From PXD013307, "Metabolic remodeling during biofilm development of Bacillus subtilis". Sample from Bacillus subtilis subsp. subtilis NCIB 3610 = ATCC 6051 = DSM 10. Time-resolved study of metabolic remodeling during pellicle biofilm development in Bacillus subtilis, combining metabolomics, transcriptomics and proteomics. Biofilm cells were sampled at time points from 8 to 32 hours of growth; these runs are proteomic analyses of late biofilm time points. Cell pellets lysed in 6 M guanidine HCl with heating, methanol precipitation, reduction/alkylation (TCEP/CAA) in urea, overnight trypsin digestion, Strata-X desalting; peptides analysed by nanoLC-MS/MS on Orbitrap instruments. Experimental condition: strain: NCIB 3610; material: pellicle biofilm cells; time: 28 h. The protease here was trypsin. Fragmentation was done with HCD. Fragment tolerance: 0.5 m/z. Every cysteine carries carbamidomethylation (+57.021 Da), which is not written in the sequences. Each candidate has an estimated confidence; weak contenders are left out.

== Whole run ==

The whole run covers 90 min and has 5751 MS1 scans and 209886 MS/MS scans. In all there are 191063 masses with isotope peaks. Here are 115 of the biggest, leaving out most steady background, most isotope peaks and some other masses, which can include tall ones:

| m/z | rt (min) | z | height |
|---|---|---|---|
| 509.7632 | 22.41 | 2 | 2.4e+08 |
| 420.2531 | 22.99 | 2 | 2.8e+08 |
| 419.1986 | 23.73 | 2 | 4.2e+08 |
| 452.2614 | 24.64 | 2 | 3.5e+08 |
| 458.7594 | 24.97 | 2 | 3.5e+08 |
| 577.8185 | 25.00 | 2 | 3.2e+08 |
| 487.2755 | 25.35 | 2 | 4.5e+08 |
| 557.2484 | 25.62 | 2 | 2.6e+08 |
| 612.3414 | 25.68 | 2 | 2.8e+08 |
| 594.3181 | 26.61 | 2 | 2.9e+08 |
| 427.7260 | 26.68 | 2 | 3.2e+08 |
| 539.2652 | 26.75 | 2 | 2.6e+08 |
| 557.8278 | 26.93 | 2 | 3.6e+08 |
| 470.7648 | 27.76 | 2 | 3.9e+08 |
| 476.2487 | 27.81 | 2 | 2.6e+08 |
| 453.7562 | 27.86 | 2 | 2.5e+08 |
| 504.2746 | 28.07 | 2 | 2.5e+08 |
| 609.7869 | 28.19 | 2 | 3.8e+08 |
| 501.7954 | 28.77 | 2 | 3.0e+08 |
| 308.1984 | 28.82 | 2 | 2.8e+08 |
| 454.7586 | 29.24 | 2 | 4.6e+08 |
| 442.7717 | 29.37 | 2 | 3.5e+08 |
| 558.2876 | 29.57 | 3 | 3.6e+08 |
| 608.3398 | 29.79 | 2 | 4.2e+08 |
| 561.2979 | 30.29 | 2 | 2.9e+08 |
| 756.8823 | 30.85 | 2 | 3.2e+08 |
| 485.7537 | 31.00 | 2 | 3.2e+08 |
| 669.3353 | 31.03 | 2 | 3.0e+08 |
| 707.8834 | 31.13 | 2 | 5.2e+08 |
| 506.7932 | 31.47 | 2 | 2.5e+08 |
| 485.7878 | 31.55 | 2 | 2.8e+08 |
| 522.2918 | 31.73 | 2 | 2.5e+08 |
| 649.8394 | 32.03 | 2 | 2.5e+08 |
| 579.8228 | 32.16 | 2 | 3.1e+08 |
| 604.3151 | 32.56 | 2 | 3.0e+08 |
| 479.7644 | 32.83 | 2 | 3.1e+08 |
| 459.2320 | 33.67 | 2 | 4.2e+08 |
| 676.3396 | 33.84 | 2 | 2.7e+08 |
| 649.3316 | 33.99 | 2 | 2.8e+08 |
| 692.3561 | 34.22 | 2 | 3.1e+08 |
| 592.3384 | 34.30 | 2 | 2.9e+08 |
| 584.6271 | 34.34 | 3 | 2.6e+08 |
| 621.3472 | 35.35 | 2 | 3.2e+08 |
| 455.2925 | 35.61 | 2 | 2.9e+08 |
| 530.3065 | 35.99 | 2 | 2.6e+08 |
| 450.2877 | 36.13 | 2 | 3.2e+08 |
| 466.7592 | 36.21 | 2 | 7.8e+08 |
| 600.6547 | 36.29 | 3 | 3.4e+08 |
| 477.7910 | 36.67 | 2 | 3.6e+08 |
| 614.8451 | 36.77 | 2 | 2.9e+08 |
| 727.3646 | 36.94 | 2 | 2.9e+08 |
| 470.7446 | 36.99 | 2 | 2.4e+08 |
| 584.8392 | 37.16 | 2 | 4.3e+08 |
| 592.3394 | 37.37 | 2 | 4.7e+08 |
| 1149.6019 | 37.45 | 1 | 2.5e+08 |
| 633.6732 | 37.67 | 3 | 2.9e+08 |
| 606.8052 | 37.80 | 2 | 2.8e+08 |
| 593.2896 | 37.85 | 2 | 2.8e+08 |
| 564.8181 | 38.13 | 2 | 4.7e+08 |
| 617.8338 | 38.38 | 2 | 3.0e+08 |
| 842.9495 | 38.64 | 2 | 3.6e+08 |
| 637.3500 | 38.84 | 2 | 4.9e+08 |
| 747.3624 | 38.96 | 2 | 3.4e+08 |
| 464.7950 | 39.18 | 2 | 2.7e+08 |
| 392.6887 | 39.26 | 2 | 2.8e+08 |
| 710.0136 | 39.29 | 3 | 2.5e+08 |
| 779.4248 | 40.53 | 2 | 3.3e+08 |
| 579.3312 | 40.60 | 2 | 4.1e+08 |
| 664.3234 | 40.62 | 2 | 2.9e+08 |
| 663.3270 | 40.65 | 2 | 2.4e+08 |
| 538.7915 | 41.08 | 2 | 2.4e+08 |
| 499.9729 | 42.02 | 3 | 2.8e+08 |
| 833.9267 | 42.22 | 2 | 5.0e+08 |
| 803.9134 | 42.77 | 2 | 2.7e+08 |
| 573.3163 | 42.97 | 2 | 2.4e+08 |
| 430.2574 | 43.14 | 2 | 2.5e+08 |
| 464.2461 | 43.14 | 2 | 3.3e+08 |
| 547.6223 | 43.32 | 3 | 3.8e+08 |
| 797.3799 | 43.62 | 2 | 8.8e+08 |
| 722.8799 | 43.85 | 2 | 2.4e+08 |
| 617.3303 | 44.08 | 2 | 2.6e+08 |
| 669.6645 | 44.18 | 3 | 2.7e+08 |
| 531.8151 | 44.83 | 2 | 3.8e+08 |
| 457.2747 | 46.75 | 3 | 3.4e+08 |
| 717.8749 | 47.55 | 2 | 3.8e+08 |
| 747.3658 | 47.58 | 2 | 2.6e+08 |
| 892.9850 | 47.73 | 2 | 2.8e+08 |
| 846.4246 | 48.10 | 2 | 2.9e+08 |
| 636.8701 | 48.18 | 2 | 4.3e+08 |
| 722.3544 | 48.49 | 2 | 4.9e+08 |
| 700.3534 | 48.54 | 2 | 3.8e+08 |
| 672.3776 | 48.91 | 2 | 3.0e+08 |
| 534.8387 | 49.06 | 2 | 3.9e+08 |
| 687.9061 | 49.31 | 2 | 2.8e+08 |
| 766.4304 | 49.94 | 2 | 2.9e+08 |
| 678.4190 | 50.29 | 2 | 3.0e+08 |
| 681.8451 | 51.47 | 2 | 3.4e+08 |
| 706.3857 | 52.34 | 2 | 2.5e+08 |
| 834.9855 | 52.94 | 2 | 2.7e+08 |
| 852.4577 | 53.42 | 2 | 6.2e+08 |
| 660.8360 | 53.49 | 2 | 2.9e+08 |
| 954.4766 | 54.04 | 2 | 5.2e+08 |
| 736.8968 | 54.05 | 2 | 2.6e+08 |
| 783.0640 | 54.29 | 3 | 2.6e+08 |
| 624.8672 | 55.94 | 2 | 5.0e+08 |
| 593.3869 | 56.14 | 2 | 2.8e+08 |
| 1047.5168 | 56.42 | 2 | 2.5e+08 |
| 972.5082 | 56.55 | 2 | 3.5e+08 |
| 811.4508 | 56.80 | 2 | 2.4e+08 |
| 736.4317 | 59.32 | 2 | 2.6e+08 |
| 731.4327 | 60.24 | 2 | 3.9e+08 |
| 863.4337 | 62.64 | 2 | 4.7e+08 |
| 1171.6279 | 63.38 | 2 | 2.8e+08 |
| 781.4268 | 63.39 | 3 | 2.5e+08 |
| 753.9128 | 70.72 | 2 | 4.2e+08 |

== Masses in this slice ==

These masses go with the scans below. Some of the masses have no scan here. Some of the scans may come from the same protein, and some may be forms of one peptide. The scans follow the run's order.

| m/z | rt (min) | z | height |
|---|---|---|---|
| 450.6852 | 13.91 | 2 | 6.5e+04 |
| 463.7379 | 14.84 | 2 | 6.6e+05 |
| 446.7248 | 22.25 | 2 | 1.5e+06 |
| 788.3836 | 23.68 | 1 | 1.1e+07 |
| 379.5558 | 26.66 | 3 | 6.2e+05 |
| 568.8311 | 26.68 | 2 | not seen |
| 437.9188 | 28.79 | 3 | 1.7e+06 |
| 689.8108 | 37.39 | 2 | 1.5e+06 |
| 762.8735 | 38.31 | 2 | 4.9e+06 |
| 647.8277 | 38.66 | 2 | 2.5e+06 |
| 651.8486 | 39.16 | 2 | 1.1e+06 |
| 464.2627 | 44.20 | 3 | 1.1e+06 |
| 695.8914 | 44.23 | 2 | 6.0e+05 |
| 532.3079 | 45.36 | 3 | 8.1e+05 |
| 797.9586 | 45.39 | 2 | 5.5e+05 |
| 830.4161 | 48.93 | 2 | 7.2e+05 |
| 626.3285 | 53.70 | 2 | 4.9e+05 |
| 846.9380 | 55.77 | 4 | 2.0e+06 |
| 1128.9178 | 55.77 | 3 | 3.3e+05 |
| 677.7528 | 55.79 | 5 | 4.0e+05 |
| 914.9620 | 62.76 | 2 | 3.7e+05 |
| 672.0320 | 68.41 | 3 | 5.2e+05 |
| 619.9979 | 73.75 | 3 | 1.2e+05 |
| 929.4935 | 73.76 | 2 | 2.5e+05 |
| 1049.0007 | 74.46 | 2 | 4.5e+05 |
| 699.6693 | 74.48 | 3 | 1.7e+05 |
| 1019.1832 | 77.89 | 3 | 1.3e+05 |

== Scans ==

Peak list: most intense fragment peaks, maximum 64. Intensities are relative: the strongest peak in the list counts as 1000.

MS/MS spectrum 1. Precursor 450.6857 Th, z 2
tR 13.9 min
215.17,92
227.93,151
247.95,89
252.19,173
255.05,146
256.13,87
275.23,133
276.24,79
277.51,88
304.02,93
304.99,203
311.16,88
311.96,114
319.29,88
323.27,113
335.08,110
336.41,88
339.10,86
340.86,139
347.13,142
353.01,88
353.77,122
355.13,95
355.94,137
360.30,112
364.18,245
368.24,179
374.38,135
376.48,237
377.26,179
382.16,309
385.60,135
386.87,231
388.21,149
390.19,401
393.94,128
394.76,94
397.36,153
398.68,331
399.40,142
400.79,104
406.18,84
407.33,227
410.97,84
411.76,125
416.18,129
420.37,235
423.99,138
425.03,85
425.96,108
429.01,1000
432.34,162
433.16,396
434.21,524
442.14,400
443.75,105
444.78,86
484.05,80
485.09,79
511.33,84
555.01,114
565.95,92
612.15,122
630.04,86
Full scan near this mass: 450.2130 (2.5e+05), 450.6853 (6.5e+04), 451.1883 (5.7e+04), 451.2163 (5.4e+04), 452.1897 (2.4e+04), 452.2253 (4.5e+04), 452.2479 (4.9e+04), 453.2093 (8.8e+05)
Matched peaks: no assignments
Proposed sequence: no confident match

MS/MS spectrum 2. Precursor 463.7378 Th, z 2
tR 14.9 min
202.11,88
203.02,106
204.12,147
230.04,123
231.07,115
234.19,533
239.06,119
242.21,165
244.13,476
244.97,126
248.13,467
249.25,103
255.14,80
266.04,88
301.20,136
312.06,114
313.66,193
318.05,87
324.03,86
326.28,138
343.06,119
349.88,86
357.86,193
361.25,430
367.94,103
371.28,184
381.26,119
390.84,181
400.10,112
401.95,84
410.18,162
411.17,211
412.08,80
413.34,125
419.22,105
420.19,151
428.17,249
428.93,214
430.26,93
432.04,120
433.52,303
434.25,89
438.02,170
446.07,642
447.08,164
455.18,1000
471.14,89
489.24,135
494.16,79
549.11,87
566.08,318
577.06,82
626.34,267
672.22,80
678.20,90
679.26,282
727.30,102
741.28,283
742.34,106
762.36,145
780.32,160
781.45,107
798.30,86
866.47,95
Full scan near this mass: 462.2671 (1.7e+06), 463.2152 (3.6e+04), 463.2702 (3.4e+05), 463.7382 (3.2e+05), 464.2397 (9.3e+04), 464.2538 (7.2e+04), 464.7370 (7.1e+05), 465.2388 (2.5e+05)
Matched peaks:
precursor-H2O++	455.18
y2	248.13
y3	361.25
b5	566.08
y6	741.28
b6	679.26
y5	626.34
y7++	428.17
y5++	313.66
y6++	371.28
b7	780.32
b7-H2O	762.36
b3	301.20
y4	489.24
y6 13C	742.34
Proposed sequence: ANDHQITK (confidence 0.99)
From: Endoribonuclease YloC (yloC, O34441)

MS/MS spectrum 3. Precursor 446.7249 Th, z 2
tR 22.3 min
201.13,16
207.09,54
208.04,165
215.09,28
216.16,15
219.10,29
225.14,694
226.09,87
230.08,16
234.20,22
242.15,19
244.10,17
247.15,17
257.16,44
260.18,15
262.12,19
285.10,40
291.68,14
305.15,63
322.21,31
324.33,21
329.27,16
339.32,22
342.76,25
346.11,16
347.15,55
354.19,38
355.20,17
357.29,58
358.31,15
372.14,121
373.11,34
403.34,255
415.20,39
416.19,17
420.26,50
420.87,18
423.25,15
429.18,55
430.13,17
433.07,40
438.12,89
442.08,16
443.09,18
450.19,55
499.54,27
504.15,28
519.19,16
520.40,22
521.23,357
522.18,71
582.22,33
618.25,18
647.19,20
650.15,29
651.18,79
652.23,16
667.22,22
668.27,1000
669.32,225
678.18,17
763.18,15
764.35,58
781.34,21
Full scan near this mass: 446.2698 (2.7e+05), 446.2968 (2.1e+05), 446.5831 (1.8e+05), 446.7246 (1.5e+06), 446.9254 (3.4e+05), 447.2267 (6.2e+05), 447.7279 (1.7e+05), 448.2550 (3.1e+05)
Matched peaks:
y5	668.27
b2	225.14
y4	521.23
y6++	403.34
y5 13C	669.32
b2-NH3	208.04
b3	372.14
y4 13C	522.18
y2-NH3	305.15
y3	450.19
b2-H2O	207.09
a4	415.20
b3-H2O	354.19
b3 13C	373.11
y2	322.21
Proposed sequence: SHFAQFR (confidence 0.99)
From: Endoribonuclease YloC (yloC, O34441)

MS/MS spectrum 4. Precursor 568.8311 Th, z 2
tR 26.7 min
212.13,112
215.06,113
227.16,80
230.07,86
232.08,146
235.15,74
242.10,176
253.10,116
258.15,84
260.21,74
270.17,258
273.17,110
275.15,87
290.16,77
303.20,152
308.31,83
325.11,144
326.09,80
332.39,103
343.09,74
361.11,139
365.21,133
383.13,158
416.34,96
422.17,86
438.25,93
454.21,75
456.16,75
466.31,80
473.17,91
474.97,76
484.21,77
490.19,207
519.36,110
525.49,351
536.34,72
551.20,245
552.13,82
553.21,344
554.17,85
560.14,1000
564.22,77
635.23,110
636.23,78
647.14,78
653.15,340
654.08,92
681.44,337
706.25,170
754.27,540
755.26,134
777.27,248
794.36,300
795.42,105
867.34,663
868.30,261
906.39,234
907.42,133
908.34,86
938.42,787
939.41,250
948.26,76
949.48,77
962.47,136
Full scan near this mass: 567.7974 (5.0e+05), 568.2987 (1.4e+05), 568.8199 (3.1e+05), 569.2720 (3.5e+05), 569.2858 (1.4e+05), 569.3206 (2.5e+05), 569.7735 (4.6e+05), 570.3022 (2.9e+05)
Matched peaks:
precursor-H2O++	560.14
y4	553.21
y5	681.44
y6	794.36
y2	303.20
b3-H2O	325.11
b8	962.47
b2-H2O	212.13
y6 13C	795.42
y3	416.34
b4-H2O	438.25
b2	230.07
y4 13C	554.17
y7++	454.21
b4	456.16
b3	343.09
y4-NH3	536.34
Proposed sequence: QTILQHIQR (confidence 0.99)
From: Endoribonuclease YloC (yloC, O34441)

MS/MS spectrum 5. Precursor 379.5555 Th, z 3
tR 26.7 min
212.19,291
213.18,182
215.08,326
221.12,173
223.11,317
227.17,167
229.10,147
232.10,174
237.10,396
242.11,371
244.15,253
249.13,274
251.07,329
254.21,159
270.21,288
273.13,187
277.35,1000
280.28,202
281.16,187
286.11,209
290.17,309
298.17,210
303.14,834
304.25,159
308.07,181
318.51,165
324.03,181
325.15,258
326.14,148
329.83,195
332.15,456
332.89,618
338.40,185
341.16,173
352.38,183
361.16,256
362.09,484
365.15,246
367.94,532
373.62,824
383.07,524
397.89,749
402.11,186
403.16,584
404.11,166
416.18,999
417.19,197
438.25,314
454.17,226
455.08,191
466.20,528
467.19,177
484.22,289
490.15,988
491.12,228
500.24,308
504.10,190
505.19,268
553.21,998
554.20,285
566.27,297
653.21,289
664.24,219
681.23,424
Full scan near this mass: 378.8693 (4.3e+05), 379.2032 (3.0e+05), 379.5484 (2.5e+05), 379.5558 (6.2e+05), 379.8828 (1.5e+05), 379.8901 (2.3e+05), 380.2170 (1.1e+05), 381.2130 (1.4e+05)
The same neutral mass as scan 4, at another charge and at about the same time. Recurring here: that scan's y2, y3, y4, y5 and y7++.
Matched peaks:
y4++	277.35
y3	416.18
y4	553.21
y2	303.14
precursor-H2O+++	373.62
y6++	397.89
y5	681.23
y4 13C	554.20
b3-H2O	325.15
b6++	361.16
y7++	454.17
y3 13C	417.19
y5++	341.16
Proposed sequence: QTILQHIQR (confidence 0.99)
From: Endoribonuclease YloC (yloC, O34441)

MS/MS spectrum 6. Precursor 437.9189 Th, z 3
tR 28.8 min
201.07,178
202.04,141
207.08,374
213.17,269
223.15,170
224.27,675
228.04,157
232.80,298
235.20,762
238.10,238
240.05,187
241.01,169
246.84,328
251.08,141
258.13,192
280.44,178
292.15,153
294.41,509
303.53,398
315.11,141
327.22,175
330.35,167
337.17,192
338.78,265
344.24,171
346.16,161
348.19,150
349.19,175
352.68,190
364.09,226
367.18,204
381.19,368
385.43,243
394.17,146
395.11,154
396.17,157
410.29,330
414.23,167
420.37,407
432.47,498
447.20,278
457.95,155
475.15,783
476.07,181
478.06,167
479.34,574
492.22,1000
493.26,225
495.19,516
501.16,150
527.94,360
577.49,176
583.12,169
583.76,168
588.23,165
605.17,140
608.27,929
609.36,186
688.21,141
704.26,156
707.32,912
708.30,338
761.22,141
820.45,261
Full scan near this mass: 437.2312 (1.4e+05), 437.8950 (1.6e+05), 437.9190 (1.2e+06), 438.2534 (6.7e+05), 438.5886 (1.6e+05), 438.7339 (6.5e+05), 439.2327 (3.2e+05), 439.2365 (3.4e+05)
Matched peaks:
b4	492.22
y5	608.27
y6	707.32
b4-NH3	475.15
y8++	479.34
y4	495.19
b5++	303.53
y3	381.19
y9++	527.94
y6 13C	708.30
b4++	246.84
y7	820.45
b4 13C	493.26
b2	258.13
b3-H2O	337.17
b6++	352.68
y5 13C	609.36
b4-NH3 13C	476.07
Proposed sequence: KEPHIVINSFK (confidence 0.99)
From: Uncharacterized MFS-type transporter YxiO (yxiO, P42306)

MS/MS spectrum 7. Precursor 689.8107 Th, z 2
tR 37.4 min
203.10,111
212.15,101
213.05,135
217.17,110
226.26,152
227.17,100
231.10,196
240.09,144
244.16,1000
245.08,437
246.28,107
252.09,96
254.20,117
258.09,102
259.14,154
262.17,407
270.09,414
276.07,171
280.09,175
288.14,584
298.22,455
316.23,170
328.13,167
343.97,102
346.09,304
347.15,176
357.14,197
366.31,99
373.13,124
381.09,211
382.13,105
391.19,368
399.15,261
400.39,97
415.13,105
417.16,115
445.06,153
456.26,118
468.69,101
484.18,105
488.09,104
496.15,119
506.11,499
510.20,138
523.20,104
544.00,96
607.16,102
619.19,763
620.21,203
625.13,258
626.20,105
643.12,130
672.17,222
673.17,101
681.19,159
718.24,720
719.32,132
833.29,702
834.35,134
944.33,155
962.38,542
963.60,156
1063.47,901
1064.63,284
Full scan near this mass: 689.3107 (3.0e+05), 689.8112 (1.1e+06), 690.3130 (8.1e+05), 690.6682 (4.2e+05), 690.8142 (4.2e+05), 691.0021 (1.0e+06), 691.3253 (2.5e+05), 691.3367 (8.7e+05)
Matched peaks:
y9	1063.47
y5	619.19
y6	718.24
y7	833.29
a2	288.14
y8	962.38
y4	506.11
y2	262.17
y3	391.19
y9 13C	1064.63
b3-H2O	399.15
y5 13C	620.21
y8-H2O	944.33
y7 13C	834.35
y6 13C	719.32
b5-H2O	643.12
y3-H2O	373.13
b3 or y7++	417.16
y4-H2O	488.09
Proposed sequence: EWTEDVLDESR (confidence 0.99)
From: Endoribonuclease YloC (yloC, O34441)

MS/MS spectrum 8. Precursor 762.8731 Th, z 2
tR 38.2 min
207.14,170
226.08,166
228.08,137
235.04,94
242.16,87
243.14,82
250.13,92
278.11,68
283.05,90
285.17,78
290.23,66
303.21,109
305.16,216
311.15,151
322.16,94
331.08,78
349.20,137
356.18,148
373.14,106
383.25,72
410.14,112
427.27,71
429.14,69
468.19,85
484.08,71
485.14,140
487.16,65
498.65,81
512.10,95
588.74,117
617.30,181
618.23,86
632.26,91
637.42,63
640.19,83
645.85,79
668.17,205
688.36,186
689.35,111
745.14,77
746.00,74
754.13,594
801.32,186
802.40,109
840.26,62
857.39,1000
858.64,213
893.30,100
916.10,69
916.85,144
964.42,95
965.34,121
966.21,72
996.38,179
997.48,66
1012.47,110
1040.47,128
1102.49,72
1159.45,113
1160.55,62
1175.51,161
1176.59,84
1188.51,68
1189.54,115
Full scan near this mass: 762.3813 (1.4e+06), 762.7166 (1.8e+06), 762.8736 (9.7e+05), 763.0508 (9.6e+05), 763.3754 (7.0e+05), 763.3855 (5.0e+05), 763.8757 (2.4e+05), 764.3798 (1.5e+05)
Matched peaks: no assignments
Proposed sequence: unknown

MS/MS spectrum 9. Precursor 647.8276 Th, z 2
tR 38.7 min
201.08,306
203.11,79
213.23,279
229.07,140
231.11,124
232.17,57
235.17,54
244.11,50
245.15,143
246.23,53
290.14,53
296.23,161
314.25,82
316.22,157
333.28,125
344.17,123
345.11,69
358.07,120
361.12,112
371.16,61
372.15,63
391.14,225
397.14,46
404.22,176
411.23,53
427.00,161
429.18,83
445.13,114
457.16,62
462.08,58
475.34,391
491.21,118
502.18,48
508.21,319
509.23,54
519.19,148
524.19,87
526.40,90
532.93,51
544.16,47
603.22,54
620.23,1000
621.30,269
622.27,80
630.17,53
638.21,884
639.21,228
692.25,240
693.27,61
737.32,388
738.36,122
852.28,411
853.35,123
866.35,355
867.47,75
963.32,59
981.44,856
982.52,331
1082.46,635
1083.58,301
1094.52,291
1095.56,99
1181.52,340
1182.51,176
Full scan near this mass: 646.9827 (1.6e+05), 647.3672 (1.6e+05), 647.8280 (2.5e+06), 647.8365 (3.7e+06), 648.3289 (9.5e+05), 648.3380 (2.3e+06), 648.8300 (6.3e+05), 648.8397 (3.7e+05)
Matched peaks:
y8	981.44
y9	1082.46
y7	852.28
y10	1181.52
y8 13C	982.52
y4	508.21
y9 13C	1083.58
b2	213.23
y5	621.30
y6	692.25
y10 13C	1182.51
y7++	427.00
b3-H2O	296.23
y3-NH3	344.17
y7 13C	853.35
y4-NH3 or y8++	491.21
y3	361.12
b3	314.25
y5 13C	622.27
y6 13C	693.27
y8-H2O	963.32
y4 13C	509.23
b5	603.22
y2	290.14
Proposed sequence: LVTECAIFADR (confidence 0.99)
From: Endoribonuclease YloC (yloC, O34441)

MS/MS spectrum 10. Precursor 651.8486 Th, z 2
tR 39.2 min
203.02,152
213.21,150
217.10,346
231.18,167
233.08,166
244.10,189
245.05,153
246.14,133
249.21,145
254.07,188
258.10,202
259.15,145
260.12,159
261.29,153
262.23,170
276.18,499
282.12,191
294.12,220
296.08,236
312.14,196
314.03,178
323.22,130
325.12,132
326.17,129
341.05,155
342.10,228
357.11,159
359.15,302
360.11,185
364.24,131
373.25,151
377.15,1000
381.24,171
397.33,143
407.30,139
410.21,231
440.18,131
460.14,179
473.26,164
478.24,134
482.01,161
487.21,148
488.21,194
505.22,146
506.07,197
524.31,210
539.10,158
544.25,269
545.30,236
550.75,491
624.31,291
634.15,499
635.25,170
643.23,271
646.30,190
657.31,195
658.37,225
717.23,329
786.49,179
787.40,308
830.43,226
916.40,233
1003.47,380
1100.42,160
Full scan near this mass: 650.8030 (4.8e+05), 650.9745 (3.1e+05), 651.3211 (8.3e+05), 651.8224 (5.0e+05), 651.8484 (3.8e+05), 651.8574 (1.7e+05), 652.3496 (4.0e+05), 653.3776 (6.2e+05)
Matched peaks:
y7	717.23
y7++	359.15
b3-H2O	342.10
y8	830.43
b6	657.31
y6	646.30
y2-H2O	244.10
y4	460.14
y2	262.23
b2	231.18
b4	473.26
a2	203.02
Proposed sequence: ETELLAADVVSR (confidence 0.99)
From: Endoribonuclease YloC (yloC, O34441)

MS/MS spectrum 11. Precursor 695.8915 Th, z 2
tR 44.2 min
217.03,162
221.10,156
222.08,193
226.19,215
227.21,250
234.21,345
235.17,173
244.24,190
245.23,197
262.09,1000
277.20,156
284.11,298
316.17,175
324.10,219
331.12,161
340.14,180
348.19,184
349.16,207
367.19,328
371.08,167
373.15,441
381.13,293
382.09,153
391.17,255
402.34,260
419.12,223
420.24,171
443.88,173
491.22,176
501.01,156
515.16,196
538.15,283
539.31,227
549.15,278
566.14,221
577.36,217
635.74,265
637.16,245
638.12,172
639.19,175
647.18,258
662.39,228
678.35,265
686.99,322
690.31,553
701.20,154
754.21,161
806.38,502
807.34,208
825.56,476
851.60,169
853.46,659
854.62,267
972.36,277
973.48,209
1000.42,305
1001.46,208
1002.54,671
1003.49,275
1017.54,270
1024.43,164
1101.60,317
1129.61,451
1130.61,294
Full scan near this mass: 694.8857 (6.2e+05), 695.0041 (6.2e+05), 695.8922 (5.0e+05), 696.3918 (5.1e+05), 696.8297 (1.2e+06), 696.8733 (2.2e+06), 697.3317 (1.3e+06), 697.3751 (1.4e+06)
Matched peaks:
y2	262.09
b7	853.46
b6	690.31
b9	1129.61
y3-H2O	373.15
b3	367.19
precursor-H2O++	686.99
b8	1000.42
b9 13C	1130.61
y4	538.15
b7 13C	854.62
y3	391.17
a6	662.39
b5	577.36
b8 13C	1001.46
b3-H2O	349.16
y8	1024.43
y5	701.20
Proposed sequence: LPRPLLYFEDK (confidence 0.99)
From: Endoribonuclease YloC (yloC, O34441)

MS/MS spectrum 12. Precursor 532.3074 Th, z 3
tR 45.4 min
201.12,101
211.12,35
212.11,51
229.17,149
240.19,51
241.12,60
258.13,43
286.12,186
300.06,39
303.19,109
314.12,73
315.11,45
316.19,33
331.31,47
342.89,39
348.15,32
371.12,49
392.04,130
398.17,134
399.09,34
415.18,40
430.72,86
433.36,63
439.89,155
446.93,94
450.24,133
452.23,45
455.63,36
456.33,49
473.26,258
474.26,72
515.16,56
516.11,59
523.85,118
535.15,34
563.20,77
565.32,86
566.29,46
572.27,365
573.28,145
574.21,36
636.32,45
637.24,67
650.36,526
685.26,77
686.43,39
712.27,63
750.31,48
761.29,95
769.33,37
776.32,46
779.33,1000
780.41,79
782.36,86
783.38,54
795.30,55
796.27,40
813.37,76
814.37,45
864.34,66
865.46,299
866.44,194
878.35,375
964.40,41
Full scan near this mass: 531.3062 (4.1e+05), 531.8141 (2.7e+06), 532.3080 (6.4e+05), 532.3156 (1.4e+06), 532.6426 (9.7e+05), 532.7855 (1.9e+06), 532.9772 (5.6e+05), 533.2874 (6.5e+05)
Matched peaks:
y5	572.27
y8-H2O	865.46
y4	473.26
y8-H2O 13C	866.44
y5 13C	573.28
y3-H2O or b7-H2O++	398.17
y7++	392.04
b8-H2O++	446.93
y7	782.36
b5	565.32
y6	685.26
b7	813.37
y4 13C	474.26
b6	712.27
y7 13C	783.38
b7 13C	814.37
b4	452.23
y6 13C	686.43
b8++	455.63
Proposed sequence: SVQHLFTPIVGQLR (confidence 0.99)
From: Isochorismate synthase MenF (menF, P23973)

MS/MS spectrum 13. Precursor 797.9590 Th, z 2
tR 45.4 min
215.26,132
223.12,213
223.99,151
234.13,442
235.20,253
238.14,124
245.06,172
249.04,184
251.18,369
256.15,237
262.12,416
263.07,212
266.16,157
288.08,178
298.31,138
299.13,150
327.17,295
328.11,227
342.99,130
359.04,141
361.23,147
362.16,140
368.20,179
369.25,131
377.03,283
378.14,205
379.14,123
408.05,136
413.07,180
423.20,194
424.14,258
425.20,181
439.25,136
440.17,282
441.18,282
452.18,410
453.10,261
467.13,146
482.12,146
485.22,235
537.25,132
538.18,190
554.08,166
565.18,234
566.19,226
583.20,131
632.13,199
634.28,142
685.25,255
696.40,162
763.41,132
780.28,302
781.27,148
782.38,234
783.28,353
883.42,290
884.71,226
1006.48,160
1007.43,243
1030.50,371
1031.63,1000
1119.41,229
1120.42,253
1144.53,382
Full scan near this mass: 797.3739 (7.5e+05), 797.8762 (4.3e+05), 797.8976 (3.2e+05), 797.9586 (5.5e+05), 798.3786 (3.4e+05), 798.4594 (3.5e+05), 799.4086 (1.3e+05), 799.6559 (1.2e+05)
The same neutral mass as scan 12, in a different charge state and at about the same time. Recurring here: scan 12's b4, b5, y6 and y7.
Matched peaks:
b4	452.18
y9	1030.50
y8	883.42
a4	424.14
y6	685.25
y7	782.38
b5	565.18
y2	288.08
b9-NH3	1006.48
a5	537.25
Proposed sequence: SVQHLFTPIVGQLR (confidence 0.90)
From: Isochorismate synthase MenF (menF, P23973)

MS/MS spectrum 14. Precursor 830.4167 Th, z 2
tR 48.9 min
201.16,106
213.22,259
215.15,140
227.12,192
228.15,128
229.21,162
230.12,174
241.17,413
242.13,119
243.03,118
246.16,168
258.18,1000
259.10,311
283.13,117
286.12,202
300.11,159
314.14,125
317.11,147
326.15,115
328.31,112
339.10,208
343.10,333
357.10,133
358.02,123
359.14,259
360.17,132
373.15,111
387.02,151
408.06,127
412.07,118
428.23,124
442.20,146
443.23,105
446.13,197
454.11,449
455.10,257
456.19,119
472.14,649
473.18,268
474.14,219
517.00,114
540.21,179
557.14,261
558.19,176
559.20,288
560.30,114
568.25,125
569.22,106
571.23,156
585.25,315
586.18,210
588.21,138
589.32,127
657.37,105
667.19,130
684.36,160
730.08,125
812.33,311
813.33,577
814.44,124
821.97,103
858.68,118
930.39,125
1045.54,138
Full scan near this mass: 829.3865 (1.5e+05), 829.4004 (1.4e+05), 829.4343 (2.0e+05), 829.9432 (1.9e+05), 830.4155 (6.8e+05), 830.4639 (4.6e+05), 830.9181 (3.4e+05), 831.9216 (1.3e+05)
Matched peaks:
a2	258.18
y5	559.20
b2	286.12
y4	446.13
y3-NH3	300.11
y3	317.11
a6	588.21
b4-H2O	412.07
y5 13C	560.30
b3	373.15
Proposed sequence: WVSGGEDAEAVLEGLK (confidence 0.90)
From: Isochorismate synthase MenF (menF, P23973)

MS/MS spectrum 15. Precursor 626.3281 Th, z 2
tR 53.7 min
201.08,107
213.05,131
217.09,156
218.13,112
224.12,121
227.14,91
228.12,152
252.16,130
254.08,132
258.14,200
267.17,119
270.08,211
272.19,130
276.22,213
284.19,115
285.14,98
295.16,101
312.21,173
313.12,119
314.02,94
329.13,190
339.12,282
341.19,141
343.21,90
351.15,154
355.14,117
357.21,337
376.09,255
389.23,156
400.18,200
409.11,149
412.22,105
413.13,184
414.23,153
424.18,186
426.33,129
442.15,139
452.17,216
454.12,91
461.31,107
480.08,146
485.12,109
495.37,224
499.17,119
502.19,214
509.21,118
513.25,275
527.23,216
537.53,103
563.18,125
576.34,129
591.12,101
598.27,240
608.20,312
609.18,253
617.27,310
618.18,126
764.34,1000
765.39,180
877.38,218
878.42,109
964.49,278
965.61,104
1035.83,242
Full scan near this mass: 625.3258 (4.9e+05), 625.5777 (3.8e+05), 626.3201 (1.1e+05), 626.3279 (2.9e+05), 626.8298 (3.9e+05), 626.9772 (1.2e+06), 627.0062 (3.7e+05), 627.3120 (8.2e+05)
Matched peaks:
y6	764.34
b4-H2O	357.21
y8	964.49
y7	877.38
y4	502.19
y2	276.22
b3-H2O	270.08
y6 13C	765.39
y3	389.23
b2	217.09
y7 13C	878.42
y8 13C	965.61
Proposed sequence: ESASIFDLIEK (confidence 0.99)
From: Isochorismate synthase MenF (menF, P23973)

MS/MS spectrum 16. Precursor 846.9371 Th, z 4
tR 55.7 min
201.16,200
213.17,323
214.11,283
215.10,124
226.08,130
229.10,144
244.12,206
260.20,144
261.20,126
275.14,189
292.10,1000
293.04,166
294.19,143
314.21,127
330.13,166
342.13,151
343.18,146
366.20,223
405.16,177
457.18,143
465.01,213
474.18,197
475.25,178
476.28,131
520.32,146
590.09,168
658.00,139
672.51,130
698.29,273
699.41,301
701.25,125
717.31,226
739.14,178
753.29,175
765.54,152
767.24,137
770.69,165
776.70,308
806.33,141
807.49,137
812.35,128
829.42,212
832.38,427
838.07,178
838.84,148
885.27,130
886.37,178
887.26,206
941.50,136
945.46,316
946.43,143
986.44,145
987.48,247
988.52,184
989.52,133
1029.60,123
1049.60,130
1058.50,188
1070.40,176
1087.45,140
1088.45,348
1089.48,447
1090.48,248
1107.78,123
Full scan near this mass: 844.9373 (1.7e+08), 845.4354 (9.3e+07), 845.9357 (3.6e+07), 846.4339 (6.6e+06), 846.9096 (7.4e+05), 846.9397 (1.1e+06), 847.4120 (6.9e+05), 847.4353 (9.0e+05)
Matched peaks:
y8	832.38
y9	945.46
y21+++ or b20+++	776.70
b12-H2O++ or y7-H2O	699.41
y7	717.31
b3	366.20
b14++	829.42
a2	201.16
y10	1058.50
b2	229.10
y9 13C	946.43
b19++	1107.78
Proposed sequence: LDHVVQVHEEQTQNDKLEALIIDAAEEAVK (confidence 0.90)
From: Endoribonuclease YloC (yloC, O34441)

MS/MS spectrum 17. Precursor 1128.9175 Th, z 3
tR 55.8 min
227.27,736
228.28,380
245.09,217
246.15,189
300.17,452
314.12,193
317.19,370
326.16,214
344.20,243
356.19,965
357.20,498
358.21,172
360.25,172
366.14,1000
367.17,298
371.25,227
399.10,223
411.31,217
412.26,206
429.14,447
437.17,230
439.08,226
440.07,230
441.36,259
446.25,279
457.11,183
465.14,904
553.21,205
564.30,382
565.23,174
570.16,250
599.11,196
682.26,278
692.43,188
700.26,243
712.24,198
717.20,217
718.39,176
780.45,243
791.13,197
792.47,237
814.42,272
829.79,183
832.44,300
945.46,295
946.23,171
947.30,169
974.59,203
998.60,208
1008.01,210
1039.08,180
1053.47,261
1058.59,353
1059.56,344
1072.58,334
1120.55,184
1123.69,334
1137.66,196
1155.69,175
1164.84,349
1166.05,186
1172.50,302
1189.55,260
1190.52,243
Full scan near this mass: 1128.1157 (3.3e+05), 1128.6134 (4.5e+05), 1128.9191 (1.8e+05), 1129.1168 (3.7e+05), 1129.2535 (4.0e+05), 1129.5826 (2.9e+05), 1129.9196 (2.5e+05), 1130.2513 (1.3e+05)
The same neutral mass as scan 16, in a different charge state and at about the same time. The peaks in common include scan 16's b3, y8, y9 and y10.
Matched peaks:
b3	366.14
b4	465.14
y3-NH3	300.17
b5	564.30
y3	317.19
y10	1058.59
y21++	1164.84
y8	832.44
b3 13C	367.17
y9	945.46
y4	446.25
y8-H2O or b21+++	814.42
b17-H2O++	998.60
y2	246.15
b6	692.43
b5 13C	565.23
Proposed sequence: LDHVVQVHEEQTQNDKLEALIIDAAEEAVK (confidence 0.90)
From: Endoribonuclease YloC (yloC, O34441)

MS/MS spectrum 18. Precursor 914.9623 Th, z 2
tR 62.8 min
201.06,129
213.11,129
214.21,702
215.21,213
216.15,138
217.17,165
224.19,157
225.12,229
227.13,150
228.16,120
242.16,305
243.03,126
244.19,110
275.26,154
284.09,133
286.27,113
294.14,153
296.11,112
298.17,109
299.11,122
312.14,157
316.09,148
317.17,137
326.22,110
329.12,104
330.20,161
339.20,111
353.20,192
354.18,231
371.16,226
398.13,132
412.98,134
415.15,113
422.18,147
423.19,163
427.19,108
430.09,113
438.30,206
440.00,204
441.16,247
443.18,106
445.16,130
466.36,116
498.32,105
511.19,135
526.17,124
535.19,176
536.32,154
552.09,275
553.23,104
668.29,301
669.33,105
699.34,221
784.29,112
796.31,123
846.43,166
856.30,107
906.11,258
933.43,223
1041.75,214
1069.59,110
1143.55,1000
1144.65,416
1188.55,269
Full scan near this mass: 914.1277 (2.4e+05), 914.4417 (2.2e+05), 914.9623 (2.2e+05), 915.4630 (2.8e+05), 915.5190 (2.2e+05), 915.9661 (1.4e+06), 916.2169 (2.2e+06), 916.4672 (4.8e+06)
Matched peaks:
y10	1143.55
a2	214.21
y10 13C	1144.65
b2	242.16
b6-H2O	668.29
precursor-H2O++	906.11
b4-NH3	441.16
b3-NH3	354.18
b2-NH3	225.12
b3	371.16
y8	933.43
y6	699.34
y4	438.30
b3-H2O	353.20
y5-NH3	535.19
y7	846.43
b2-H2O	224.19
y3	275.26
y2-NH3	201.06
Proposed sequence: QIESLDPLSFFNYGAK (confidence 0.99)
From: Isochorismate synthase MenF (menF, P23973)

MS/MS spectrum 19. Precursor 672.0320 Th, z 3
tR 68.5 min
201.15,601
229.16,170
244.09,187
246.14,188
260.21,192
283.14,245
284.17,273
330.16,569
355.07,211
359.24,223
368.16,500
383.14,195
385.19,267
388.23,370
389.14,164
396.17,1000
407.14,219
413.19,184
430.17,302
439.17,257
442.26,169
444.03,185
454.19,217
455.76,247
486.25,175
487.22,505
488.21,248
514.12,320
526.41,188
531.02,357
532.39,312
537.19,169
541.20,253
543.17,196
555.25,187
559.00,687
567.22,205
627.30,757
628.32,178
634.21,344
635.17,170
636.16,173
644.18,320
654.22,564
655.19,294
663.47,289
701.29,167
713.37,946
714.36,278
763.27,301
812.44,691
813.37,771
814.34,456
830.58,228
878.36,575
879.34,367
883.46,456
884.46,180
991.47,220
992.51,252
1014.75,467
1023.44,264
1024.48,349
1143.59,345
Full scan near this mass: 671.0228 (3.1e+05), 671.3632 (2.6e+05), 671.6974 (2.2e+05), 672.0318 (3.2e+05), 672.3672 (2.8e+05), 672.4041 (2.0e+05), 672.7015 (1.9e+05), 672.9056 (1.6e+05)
Matched peaks:
b6	813.37
b5	627.30
y8	878.36
y5	487.22
b6 13C	814.34
y4	388.23
y8 13C	879.34
y6	634.21
y7	763.27
b8	1023.44
b7++	455.76
y9	991.47
b6++	407.14
y2	246.14
y5++	244.09
b5 13C	628.32
y6 13C	635.17
Proposed sequence: RLEIDWPLLDEFVAAAR (confidence 0.99)
From: Endoribonuclease YloC (yloC, O34441)

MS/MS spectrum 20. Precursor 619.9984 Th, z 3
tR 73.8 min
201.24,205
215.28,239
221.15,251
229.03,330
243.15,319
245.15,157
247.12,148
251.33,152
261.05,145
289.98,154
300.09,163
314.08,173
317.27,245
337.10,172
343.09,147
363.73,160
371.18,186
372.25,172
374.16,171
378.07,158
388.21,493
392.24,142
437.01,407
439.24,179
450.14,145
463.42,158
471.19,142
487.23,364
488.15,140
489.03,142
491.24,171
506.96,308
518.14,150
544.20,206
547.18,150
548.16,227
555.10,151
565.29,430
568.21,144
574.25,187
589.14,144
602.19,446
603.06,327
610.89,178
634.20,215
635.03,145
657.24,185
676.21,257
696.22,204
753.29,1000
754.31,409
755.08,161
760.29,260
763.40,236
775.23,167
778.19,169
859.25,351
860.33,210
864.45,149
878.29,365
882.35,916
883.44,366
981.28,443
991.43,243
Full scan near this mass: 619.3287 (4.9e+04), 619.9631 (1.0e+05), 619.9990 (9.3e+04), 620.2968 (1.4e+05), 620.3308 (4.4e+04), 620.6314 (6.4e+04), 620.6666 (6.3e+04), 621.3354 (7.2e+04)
Compared with scan 19, this peptide measures about 156.10 Da lighter. Recurring here: that scan's y4, y5, y6, y7, y8 and y9. Moved by the same mass: that scan's b5 to 471.19 (b4 here), b6 to 657.24 (b5 here).
Matched peaks:
y4	388.21
y8	878.29
y5	487.23
b2	243.15
y3	317.27
y9	991.43
y7	763.40
b9++	548.16
y6	634.20
y4-NH3	371.18
b5	657.24
y3-NH3	300.09
b4	471.19
y5 13C	488.15
Proposed sequence: LEIDWPLLDEFVAAAR (confidence 0.99)
From: Endoribonuclease YloC (yloC, O34441)

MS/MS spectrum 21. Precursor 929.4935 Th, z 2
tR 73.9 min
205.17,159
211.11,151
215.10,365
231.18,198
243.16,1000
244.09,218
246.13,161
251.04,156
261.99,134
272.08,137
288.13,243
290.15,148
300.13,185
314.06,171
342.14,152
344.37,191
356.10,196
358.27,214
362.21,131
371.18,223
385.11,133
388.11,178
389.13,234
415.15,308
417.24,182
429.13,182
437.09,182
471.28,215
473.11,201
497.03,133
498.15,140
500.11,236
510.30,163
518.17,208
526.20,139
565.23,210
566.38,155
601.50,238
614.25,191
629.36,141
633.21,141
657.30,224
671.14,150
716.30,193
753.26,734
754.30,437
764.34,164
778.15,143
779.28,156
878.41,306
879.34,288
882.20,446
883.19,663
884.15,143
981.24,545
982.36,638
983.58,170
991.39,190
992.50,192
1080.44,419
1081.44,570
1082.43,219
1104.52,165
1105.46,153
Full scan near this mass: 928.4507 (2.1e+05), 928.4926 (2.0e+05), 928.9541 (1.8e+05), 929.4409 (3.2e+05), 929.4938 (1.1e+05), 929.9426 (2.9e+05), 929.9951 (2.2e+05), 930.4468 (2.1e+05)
The same neutral mass as scan 20, at another charge and at about the same time. Shared peaks include scan 20's b2, b4, b5, y4, y8 and y9.
Matched peaks:
b2	243.16
a2	215.10
y8	878.41
y11++	601.50
b5	657.30
y4-NH3	371.18
b4	471.28
b3	356.10
y9	991.39
y3-NH3	300.13
y4	388.11
y10	1104.52
y2	246.13
a5	629.36
Proposed sequence: LEIDWPLLDEFVAAAR (confidence 0.99)
From: Endoribonuclease YloC (yloC, O34441)

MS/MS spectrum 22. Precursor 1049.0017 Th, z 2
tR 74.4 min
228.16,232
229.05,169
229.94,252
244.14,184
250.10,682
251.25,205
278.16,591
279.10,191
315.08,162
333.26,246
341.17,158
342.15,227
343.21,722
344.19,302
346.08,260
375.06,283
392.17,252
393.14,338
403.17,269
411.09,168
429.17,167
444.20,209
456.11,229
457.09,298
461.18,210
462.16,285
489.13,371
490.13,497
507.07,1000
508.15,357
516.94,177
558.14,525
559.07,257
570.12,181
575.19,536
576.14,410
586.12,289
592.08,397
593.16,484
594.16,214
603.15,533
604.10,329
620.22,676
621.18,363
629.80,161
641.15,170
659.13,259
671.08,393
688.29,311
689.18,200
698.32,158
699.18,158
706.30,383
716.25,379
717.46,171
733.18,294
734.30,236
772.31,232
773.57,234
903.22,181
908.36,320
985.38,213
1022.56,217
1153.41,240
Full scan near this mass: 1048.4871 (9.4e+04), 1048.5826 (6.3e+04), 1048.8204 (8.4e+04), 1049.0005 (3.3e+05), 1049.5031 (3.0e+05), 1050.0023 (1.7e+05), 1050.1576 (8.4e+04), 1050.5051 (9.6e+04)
Matched peaks:
b4	507.07
a2	250.10
b5	620.22
b2	278.16
b5-NH3	603.15
b4-NH3	490.13
y5	593.16
y6	706.30
b6-NH3	716.25
b4-H2O	489.13
b5 13C	621.18
b4 13C	508.15
y8	908.36
b6	733.18
y4	462.16
b3-NH3	375.06
b3	392.17
y3	333.26
y2-H2O	228.16
y5 13C	594.16
y4-H2O	444.20
y3-H2O	315.08
Proposed sequence: NYNDLLPDMLSDLMESVK (confidence 0.99)
From: Dihydropteroate synthase (sul, P28822)

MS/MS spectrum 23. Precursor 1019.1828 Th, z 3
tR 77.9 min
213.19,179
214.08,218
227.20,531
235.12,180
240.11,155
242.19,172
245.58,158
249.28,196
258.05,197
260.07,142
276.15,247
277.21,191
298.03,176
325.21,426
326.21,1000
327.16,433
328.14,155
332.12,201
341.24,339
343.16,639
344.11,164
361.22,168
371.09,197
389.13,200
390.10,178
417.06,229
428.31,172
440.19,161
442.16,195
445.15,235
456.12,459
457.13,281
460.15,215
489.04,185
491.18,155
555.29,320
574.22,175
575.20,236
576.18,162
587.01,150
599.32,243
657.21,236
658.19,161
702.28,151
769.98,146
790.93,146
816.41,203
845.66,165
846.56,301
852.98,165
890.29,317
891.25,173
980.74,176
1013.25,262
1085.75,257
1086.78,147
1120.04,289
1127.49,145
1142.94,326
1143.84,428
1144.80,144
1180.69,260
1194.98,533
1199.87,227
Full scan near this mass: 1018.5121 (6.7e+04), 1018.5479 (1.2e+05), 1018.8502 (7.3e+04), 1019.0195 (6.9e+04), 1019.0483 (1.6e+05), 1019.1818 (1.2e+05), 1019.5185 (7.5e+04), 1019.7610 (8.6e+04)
Matched peaks:
y20++	1142.94
y19++	1085.75
b2	276.15
b5	657.21
y5	575.20
y21++	1199.87
y4	460.15
b3	389.13
b2-H2O	258.05
b3-H2O	371.09
y4-H2O	442.16
y25+++	980.74
y3	361.22
Proposed sequence: DCLMHIDQLEELVRETELLAADVVSR via the M+1 peak (confidence 0.60)
From: Endoribonuclease YloC (yloC, O34441), if the peptide is right

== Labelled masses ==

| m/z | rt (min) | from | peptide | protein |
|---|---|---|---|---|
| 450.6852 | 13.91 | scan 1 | unknown | - |
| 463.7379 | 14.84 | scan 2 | ANDHQITK | yloC |
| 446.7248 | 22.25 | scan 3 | SHFAQFR | yloC |
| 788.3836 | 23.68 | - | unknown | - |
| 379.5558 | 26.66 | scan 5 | QTILQHIQR | yloC |
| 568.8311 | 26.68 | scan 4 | QTILQHIQR | yloC |
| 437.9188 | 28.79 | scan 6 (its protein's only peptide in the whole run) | KEPHIVINSFK | yxiO (rests on one peptide) |
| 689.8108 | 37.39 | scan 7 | EWTEDVLDESR | yloC |
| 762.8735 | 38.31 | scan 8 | unknown | - |
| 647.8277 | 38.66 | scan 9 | LVTECAIFADR | yloC |
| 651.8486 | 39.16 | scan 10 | ETELLAADVVSR | yloC |
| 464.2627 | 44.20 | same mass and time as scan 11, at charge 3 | LPRPLLYFEDK | yloC |
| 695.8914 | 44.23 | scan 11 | LPRPLLYFEDK | yloC |
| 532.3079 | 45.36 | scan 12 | SVQHLFTPIVGQLR | menF |
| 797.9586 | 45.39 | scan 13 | SVQHLFTPIVGQLR | menF |
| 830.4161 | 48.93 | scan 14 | WVSGGEDAEAVLEGLK | menF |
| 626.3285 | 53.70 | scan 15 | ESASIFDLIEK | menF |
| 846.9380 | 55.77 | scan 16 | LDHVVQVHEEQTQNDKLEALIIDAAEEAVK | yloC |
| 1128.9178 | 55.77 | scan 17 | LDHVVQVHEEQTQNDKLEALIIDAAEEAVK | yloC |
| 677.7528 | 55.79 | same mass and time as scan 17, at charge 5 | LDHVVQVHEEQTQNDKLEALIIDAAEEAVK | yloC |
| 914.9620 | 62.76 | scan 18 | QIESLDPLSFFNYGAK | menF |
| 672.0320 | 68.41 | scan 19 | RLEIDWPLLDEFVAAAR | yloC |
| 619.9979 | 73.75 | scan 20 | LEIDWPLLDEFVAAAR | yloC |
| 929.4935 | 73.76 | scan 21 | LEIDWPLLDEFVAAAR | yloC |
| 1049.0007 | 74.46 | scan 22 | NYNDLLPDMLSDLMESVK | sul |
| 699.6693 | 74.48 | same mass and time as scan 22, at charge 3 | NYNDLLPDMLSDLMESVK | sul |
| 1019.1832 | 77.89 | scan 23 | DCLMHIDQLEELVRETELLAADVVSR via the M+1 peak (uncertain) | yloC, if the peptide is right |

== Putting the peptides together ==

- Scans 2, 3, 4, 5, 7, 9, 10, 11, 16, 17, 19, 20 and 21: 10 peptides of Endoribonuclease YloC (yloC, O34441). These scans cover residues 38-48, 51-59, 77-93, 113-142, 172-183, 194-215, 227-233 and 264-271 of its 291 residues. Scan 23 may belong here too.
- Scans 12, 13, 14, 15 and 18: 4 peptides of Isochorismate synthase MenF (menF, P23973). These scans cover residues 34-49, 163-178 and 351-375 of its 471 residues.